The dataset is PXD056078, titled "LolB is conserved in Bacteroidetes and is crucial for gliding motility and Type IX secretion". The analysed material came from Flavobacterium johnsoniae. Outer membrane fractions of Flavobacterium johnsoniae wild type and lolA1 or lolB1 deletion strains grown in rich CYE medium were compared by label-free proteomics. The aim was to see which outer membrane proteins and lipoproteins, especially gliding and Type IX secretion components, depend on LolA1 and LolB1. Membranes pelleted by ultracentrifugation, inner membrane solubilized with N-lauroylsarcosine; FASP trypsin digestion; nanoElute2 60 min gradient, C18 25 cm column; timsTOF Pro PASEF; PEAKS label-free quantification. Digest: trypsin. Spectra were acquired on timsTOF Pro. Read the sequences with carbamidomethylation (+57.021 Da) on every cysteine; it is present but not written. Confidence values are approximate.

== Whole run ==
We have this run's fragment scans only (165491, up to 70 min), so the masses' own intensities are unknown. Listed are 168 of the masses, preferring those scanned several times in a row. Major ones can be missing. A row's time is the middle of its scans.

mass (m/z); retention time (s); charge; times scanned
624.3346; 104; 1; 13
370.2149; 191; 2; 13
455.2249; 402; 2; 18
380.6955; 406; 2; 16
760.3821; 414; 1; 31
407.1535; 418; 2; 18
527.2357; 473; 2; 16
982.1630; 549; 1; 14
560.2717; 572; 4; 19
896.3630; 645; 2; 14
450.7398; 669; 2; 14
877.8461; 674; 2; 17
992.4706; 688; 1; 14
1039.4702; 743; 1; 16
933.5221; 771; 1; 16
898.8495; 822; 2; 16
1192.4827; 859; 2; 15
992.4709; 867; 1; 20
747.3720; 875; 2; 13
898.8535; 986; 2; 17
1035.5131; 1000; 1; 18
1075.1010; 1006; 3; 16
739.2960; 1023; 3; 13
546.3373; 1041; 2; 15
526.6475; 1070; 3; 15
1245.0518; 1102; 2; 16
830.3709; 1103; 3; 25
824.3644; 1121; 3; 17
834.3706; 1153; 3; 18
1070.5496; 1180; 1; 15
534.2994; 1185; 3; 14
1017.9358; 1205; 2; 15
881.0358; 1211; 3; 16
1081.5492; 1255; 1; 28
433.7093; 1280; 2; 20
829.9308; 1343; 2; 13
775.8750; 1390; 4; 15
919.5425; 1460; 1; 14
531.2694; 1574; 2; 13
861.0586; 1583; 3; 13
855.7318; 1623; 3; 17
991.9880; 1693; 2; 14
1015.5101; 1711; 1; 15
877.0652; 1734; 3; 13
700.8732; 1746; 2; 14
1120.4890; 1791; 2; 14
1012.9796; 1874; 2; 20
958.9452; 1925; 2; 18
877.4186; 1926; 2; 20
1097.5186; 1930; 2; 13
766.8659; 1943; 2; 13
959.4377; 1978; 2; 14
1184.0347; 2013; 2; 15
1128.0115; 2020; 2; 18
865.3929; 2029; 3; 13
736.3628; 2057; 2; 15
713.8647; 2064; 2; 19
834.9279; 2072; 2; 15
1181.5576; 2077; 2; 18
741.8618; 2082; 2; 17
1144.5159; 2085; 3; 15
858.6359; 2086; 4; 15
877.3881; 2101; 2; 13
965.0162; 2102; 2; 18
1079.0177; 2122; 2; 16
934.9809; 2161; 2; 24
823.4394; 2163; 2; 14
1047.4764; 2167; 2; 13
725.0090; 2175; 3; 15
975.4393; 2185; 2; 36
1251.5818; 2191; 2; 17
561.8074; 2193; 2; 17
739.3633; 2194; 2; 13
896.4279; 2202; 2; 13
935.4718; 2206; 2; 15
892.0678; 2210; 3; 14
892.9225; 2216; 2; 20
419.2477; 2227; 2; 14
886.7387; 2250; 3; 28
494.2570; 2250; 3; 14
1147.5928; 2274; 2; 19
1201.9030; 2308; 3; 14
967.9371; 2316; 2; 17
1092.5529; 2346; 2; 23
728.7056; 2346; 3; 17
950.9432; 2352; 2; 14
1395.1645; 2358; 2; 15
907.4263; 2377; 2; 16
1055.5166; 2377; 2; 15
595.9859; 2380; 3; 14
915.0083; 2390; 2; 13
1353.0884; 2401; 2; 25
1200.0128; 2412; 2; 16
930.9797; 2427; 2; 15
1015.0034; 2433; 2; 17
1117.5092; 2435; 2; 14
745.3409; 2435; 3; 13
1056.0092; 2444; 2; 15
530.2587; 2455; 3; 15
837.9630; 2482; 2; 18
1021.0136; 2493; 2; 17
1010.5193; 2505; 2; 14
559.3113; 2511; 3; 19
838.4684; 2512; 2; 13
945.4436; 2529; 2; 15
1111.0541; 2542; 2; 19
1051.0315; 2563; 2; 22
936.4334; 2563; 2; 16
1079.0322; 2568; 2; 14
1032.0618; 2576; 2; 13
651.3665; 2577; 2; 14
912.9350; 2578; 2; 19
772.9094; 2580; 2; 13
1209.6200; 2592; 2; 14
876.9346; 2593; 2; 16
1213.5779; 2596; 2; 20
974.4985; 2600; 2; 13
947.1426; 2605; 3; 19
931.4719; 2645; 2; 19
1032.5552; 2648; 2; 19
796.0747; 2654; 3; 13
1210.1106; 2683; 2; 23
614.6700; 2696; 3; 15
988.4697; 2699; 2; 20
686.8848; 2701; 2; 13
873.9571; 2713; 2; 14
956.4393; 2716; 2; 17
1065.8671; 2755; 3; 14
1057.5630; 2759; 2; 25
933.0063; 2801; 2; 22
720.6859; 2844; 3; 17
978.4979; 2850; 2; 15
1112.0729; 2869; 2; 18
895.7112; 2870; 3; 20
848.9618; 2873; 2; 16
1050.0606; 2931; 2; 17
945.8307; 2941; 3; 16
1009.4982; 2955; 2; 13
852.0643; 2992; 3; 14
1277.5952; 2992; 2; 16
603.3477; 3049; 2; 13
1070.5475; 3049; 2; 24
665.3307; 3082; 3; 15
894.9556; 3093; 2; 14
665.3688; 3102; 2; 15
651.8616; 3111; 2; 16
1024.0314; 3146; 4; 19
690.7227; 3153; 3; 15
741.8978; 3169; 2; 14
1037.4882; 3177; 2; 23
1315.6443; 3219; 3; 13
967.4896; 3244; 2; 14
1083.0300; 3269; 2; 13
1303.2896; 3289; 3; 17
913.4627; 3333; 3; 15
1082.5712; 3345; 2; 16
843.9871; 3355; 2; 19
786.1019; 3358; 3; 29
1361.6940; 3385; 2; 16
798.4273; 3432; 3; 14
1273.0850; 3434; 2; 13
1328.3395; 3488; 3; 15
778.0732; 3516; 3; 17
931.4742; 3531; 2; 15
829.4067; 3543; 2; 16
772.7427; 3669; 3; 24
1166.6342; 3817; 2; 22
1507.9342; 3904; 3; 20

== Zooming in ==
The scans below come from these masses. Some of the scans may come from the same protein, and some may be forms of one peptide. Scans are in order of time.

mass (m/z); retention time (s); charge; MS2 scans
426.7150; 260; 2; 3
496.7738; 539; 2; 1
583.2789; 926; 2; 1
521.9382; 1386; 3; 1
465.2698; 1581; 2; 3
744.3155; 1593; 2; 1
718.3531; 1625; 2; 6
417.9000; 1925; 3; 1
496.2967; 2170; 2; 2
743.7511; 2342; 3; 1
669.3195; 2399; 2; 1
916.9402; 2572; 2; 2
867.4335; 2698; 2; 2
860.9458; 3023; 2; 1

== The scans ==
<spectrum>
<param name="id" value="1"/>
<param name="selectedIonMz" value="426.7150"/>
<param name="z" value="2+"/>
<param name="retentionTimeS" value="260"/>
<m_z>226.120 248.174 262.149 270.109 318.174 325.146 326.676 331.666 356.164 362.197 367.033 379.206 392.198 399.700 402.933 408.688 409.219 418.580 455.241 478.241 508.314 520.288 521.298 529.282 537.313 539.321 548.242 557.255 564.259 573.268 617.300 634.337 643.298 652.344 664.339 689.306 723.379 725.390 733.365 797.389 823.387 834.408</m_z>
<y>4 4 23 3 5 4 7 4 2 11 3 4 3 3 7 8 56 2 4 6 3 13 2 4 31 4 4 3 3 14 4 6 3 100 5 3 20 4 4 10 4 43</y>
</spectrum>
What each peak is: y2+ 262.149; y3+ 409.219; y4+ 537.313; y5+ 652.344; y5++ 326.676; y6+ 723.379; y6++ 362.197; y3-NH3+ 392.198; y4-NH3+ 520.288; y5-H2O+ 634.337; b5-H2O+ 573.268
Match: EADKFSR 0.99

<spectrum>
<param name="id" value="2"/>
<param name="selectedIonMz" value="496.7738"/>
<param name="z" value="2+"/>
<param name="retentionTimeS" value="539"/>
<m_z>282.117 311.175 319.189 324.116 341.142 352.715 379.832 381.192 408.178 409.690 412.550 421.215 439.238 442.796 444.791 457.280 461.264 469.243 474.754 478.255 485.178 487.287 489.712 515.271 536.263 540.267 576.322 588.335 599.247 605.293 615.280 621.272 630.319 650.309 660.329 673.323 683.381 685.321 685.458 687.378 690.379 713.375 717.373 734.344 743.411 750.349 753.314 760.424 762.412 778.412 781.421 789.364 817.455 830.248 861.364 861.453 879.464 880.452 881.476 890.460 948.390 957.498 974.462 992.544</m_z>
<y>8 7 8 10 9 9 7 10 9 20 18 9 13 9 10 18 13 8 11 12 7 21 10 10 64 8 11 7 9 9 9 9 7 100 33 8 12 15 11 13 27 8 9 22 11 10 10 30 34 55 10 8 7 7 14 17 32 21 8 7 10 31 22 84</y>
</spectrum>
What each peak is: y4+ 536.263; y5+ 650.309; y6+ 778.412; y7+ 879.464; b4+ 457.280; b6+ 683.381; y3-H2O+ 421.215; y6-NH3++ 381.192; y7-H2O+ 861.453; parent+ 992.544; internal KNPE 469.243
Match: LTKNPEYK 0.99

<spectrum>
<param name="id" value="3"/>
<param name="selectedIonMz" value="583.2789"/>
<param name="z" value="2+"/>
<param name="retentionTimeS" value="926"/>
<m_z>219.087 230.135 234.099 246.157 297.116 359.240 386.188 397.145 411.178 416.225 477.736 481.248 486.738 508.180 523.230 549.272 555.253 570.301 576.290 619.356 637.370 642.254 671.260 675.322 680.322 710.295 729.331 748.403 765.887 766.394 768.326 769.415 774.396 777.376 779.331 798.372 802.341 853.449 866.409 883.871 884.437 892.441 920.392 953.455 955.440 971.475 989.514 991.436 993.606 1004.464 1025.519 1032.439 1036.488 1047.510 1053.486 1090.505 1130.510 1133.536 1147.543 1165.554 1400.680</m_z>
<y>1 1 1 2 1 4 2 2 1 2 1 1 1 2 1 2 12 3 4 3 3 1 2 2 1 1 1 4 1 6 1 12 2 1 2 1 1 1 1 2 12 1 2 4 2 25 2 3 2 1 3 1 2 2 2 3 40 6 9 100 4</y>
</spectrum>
What each peak is: y2+ 246.157; y3+ 359.240; y6+ 769.415; y7+ 884.437; y8+ 971.475; b4+ 397.145; b8+ 920.392; b9+ 991.436; y8-H2O+ 953.455; y9-H2O+ 1090.505; parent+ 1165.554; internal WSH 411.178
Match: GHSDWSHIAR 0.99

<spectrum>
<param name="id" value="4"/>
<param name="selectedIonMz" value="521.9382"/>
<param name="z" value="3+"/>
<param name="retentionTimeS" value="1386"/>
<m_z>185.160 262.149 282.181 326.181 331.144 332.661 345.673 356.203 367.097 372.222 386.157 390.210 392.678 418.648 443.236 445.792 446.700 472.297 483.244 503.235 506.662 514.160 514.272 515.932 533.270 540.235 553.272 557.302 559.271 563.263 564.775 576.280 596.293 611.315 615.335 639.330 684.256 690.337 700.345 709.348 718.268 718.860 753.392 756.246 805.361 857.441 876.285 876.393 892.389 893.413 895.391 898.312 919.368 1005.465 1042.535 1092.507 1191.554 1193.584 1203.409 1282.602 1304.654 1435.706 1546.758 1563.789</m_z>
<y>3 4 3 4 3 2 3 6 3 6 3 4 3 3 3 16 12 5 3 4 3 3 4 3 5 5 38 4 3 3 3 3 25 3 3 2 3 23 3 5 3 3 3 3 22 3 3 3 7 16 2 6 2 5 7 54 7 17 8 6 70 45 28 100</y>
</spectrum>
What each peak is: y2+ 262.149; y3+ 390.210; y4+ 553.272; y5+ 690.337; y5++ 345.673; y6+ 805.361; y7+ 892.389; y7++ 446.700; y8+ 1005.465; y8++ 503.235; y9+ 1092.507; y10+ 1191.554; y10++ 596.293; y11+ 1304.654; y12+ 1435.706; b4+ 472.297; y12-H2O++ 709.348; b3-NH3+ 356.203; b8-NH3+ 857.441; parent-H2O+++ 515.932; parent+ 1563.789
Match: KMIVSLSDHYQSR 0.99

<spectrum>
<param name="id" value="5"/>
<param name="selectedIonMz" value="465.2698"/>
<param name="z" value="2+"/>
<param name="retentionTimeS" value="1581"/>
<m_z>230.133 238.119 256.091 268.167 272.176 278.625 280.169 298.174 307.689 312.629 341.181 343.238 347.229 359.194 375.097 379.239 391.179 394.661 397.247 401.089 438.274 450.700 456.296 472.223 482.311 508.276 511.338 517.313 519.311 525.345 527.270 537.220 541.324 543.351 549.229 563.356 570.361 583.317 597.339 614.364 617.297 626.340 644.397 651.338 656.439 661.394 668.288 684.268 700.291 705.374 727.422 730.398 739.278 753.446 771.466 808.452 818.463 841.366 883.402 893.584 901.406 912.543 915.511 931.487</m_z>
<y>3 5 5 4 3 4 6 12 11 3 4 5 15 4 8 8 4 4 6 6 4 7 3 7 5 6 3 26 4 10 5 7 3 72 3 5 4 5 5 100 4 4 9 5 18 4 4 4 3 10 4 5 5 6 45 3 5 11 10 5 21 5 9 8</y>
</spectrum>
What each peak is: y3+ 347.229; y5+ 543.351; y5++ 272.176; y6+ 656.439; y7+ 771.466; b6+ 583.317; y5-H2O+ 525.345; y7-H2O+ 753.446; b3-H2O+ 256.091; internal PVTV 397.247
Match: GTDLPVTVK 0.98

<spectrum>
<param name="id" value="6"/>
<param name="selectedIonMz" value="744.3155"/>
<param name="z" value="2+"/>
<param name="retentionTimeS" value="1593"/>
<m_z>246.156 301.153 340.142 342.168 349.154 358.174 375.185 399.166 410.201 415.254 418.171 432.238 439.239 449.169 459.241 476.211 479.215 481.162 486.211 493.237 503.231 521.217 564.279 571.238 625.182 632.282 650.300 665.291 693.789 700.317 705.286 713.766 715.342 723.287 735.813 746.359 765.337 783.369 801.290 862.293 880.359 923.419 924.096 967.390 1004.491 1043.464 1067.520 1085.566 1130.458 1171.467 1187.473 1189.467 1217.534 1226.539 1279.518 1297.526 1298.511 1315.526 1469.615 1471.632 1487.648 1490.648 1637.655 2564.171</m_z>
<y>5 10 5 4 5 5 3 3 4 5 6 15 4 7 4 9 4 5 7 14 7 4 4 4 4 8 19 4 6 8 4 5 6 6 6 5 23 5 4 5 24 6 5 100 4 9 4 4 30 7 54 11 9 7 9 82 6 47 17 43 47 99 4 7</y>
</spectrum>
What each peak is: y2+ 246.156; y3+ 432.238; y5+ 650.300; y6+ 765.337; y7+ 880.359; y8+ 967.390; y9+ 1130.458; y10+ 1187.473; y11+ 1315.526; y12++ 693.789; b3+ 301.153; b4+ 358.174; b7+ 723.287; y11-H2O+ 1297.526; y11-NH3+ 1298.511; b5-H2O+ 503.231; b7-H2O+ 705.286; parent-NH3++ 735.813
Match: TAQGYSDDSMWAR 0.99

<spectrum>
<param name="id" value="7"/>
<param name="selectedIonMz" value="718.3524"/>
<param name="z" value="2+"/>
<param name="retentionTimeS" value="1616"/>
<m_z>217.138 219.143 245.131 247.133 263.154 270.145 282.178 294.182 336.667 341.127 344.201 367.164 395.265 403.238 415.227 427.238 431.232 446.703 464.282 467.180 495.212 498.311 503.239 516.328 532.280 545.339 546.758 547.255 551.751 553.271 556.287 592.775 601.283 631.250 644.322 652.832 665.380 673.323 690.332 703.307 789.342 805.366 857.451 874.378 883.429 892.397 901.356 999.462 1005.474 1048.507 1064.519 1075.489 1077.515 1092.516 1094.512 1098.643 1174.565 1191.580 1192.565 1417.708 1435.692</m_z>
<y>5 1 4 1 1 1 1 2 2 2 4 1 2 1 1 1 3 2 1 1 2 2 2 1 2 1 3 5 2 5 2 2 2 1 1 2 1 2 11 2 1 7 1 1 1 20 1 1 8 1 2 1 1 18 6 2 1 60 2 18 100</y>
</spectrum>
Relative to scan 4, the neutral mass is about 128.10 Da lighter. Recurring here: that scan's y5+, y6+, y7+, y7++, y8+, y8++, y9+ and y10+. Moved by the same mass: scan 4's b4+ to 344.201 (b3+ here).
What each peak is: y4+ 553.271; y5+ 690.332; y6+ 805.366; y7+ 892.397; y7++ 446.703; y8+ 1005.474; y8++ 503.239; y9+ 1092.516; y9++ 546.758; y10+ 1191.580; y11++ 652.832; b2+ 245.131; b3+ 344.201; b4+ 431.232; b8+ 883.429; b10+ 1174.565; y7-H2O+ 874.378; y9-NH3+ 1075.489; y11-NH3++ 644.322; a2+ 217.138; a4+ 403.238; parent+ 1435.692
Match: MIVSLSDHYQSR 0.99

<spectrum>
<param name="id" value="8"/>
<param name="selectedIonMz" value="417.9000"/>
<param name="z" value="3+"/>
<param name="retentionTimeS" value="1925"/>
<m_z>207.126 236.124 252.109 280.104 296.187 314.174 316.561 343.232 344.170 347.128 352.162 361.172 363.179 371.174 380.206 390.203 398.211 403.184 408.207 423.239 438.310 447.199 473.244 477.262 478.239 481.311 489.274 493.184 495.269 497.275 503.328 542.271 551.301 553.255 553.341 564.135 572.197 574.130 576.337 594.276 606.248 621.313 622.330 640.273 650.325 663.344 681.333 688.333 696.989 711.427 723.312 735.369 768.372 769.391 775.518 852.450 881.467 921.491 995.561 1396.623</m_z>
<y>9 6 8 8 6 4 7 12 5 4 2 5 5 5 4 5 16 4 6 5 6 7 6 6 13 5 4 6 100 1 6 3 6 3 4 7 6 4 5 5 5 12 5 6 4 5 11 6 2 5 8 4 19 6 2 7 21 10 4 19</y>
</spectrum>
What each peak is: y3+ 398.211; y4+ 495.269; y6+ 768.372; y7+ 881.467; y3-H2O+ 380.206; y4-NH3+ 478.239; b6-H2O+ 553.341; internal SWP 371.174
Match: VGTILSWPHNK 0.90

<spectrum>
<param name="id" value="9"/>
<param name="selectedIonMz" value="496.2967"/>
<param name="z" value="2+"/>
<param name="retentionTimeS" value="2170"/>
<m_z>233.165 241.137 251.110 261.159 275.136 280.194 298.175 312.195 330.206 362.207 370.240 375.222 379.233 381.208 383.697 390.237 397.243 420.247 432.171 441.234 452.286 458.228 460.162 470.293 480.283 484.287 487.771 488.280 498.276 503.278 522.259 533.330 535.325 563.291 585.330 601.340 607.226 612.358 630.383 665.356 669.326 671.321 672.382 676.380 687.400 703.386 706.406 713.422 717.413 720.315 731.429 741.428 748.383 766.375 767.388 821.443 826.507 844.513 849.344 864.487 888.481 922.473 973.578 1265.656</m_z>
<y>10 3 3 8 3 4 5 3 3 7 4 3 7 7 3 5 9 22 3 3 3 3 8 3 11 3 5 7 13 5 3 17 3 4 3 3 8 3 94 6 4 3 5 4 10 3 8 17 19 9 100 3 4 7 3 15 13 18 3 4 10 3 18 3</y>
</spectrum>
What each peak is: y4+ 420.247; y5+ 533.330; y6+ 630.383; y7+ 731.429; y8+ 844.513; b2+ 261.159; b3+ 362.207; y7-H2O+ 713.422; y8-H2O+ 826.507; a2+ 233.165; internal PLS 298.175; internal PLSV 397.243
Match: FLTPLSVSK 0.99

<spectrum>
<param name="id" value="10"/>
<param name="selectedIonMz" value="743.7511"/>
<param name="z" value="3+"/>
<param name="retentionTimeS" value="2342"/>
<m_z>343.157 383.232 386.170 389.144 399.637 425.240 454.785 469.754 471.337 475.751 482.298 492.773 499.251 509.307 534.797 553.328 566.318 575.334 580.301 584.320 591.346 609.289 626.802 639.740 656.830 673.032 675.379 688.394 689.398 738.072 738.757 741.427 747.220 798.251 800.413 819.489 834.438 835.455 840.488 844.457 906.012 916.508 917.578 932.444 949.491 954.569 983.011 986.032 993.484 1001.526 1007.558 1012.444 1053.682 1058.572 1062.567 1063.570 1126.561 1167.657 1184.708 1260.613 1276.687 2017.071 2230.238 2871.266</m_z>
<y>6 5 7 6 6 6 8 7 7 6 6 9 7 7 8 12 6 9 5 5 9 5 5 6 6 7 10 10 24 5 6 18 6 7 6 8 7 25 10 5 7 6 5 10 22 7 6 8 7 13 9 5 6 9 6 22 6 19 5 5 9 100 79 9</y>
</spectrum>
What each peak is: y4+ 471.337; y6+ 688.394; y7+ 835.455; y8+ 949.491; y9+ 1062.567; y11+ 1276.687; y18+ 2017.071; y18+++ 673.032; y19++ 1058.572; b8+ 840.488; b11+ 1167.657; y10-H2O++ 580.301; y16-H2O++ 906.012; b4-H2O+ 383.232; b5-H2O+ 482.298; b11-H2O++ 575.334; b13-NH3++ 689.398; parent-NH3+++ 738.072; internal PDLV 425.240
Match: IVSTVKPDLVDINFGCPVKK 0.90

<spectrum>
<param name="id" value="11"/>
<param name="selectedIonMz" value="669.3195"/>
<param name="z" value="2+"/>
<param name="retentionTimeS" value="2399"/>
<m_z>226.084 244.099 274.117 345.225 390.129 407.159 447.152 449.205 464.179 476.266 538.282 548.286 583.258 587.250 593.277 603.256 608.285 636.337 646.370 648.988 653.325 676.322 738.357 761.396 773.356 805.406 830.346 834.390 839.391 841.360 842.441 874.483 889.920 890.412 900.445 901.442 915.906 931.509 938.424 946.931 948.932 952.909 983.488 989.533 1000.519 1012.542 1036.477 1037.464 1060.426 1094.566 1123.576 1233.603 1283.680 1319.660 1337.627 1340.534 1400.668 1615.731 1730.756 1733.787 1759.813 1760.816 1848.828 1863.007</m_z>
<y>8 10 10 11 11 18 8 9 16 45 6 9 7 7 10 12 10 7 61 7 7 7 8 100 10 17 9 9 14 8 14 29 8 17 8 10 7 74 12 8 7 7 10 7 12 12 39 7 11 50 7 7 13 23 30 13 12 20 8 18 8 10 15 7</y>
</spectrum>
What each peak is: y3+ 345.225; y4+ 476.266; y6+ 646.370; y7+ 761.396; y8+ 874.483; y9+ 931.509; y10+ 1094.566; b3+ 407.159; b4+ 464.179; b2-H2O+ 226.084; b3-NH3+ 390.129; b4-NH3+ 447.152; internal YGID 449.205
Match: NEYGIDGIMIGR 0.90

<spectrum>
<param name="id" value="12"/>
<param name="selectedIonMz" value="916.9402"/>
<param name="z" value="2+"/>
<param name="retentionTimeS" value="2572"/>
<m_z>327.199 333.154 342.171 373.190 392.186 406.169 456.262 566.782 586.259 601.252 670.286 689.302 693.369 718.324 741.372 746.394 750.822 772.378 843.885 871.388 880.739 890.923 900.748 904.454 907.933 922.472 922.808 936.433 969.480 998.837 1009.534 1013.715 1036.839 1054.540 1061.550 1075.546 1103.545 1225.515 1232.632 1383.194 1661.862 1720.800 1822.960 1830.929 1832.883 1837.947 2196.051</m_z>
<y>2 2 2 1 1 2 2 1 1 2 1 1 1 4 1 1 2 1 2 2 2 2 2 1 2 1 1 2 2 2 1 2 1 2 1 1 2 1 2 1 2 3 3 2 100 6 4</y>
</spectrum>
What each peak is: y6+ 718.324; y11+ 1232.632; b5+ 601.252; y4-H2O+ 456.262; b6-H2O+ 670.286; parent-H2O++ 907.933
Match: LGWDESSINIDEVAER 0.60

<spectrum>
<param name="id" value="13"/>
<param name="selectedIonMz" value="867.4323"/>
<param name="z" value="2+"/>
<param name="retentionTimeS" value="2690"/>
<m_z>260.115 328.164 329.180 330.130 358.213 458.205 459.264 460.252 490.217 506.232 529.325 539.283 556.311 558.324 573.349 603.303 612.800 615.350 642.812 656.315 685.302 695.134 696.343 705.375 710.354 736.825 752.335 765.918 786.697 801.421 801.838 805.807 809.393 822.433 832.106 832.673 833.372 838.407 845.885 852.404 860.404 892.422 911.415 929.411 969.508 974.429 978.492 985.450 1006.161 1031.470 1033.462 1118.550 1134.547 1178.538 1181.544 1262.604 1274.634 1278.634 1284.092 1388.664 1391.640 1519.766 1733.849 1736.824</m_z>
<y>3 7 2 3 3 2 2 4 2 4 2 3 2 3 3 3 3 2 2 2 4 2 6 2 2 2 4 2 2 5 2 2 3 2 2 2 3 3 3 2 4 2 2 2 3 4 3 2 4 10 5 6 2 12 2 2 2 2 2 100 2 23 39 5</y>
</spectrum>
What each peak is: y8+ 860.404; y9+ 974.429; y10+ 1031.470; y11+ 1178.538; y13+ 1388.664; b5+ 556.311; b12+ 1274.634; b3-H2O+ 328.164; parent+ 1733.849; internal PIF 358.213
Match: ITMPIFGNGDIDSPEK 0.90

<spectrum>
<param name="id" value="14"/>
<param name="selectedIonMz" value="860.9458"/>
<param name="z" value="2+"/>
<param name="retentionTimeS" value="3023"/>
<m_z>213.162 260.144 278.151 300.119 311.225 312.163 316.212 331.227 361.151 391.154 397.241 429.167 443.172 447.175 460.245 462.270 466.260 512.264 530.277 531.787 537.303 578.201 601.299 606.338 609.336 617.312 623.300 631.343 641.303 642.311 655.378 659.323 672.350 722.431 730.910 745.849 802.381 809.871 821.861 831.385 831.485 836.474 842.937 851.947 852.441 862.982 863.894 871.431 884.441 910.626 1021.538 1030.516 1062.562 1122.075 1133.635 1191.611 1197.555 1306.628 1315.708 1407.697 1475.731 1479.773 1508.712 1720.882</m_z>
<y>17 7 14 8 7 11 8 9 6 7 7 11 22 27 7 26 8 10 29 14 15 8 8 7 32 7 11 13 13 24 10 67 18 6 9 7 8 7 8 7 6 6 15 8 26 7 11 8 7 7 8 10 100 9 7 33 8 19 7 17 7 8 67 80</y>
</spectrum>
What each peak is: y2+ 278.151; y4+ 462.270; y5+ 609.336; y6+ 722.431; y7+ 836.474; y9+ 1062.562; y9++ 531.787; y10+ 1191.611; y11+ 1306.628; y12+ 1407.697; y13+ 1508.712; b2+ 213.162; b5+ 530.277; b6+ 659.323; y2-H2O+ 260.144; y13-H2O++ 745.849; b4-H2O+ 397.241; b5-H2O+ 512.264; b6-H2O+ 641.303; parent-H2O++ 851.947; parent-NH3++ 852.441; parent+ 1720.882; internal PENLF 601.299
Match: LVTTDEPENLFAIMK 0.99

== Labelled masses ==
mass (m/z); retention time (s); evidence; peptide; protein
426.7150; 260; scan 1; EADKFSR; Candidate d-4,5 unsaturated beta-glycuronidase Glycoside hydrolase family 88 (A5FH92)
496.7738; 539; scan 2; LTKNPEYK; Candidate d-4,5 unsaturated beta-glycuronidase Glycoside hydrolase family 88 (A5FH92)
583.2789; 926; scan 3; GHSDWSHIAR; tRNA-dihydrouridine synthase (A0A1M6PXD2)
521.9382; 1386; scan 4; KMIVSLSDHYQSR; Candidate d-4,5 unsaturated beta-glycuronidase Glycoside hydrolase family 88 (A5FH92)
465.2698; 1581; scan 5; GTDLPVTVK; tRNA-dihydrouridine synthase (A0A1M6PXD2)
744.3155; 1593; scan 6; TAQGYSDDSMWAR; Candidate d-4,5 unsaturated beta-glycuronidase Glycoside hydrolase family 88 (A5FH92)
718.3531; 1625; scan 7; MIVSLSDHYQSR; Candidate d-4,5 unsaturated beta-glycuronidase Glycoside hydrolase family 88 (A5FH92)
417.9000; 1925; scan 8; VGTILSWPHNK; Candidate d-4,5 unsaturated beta-glycuronidase Glycoside hydrolase family 88 (A5FH92)
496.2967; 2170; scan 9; FLTPLSVSK; Candidate d-4,5 unsaturated beta-glycuronidase Glycoside hydrolase family 88 (A5FH92)
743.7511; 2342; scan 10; IVSTVKPDLVDINFGCPVKK; tRNA-dihydrouridine synthase (A0A1M6PXD2)
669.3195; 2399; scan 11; NEYGIDGIMIGR; tRNA-dihydrouridine synthase (A0A1M6PXD2)
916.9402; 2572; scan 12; LGWDESSINIDEVAER (uncertain); tRNA-dihydrouridine synthase (A0A1M6PXD2), if the peptide is right
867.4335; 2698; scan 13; ITMPIFGNGDIDSPEK; tRNA-dihydrouridine synthase (A0A1M6PXD2)
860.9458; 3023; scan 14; LVTTDEPENLFAIMK; tRNA-dihydrouridine synthase (A0A1M6PXD2)

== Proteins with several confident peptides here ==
- Scans 1, 2, 4, 6, 7, 8 and 9: 7 peptides of Candidate d-4,5 unsaturated beta-glycuronidase Glycoside hydrolase family 88 (Fjoh_2406, A5FH92). These scans cover residues 96-111, 131-138, 156-166, 235-247 and 338-350 of its 392 residues.
- Scans 3, 5, 10, 11, 13 and 14: 6 peptides of tRNA-dihydrouridine synthase (SAMN05444388_101874, A0A1M6PXD2). These scans cover residues 87-106, 133-141, 181-190, 197-212, 218-229 and 304-318 of its 330 residues. Scan 12 may belong here too.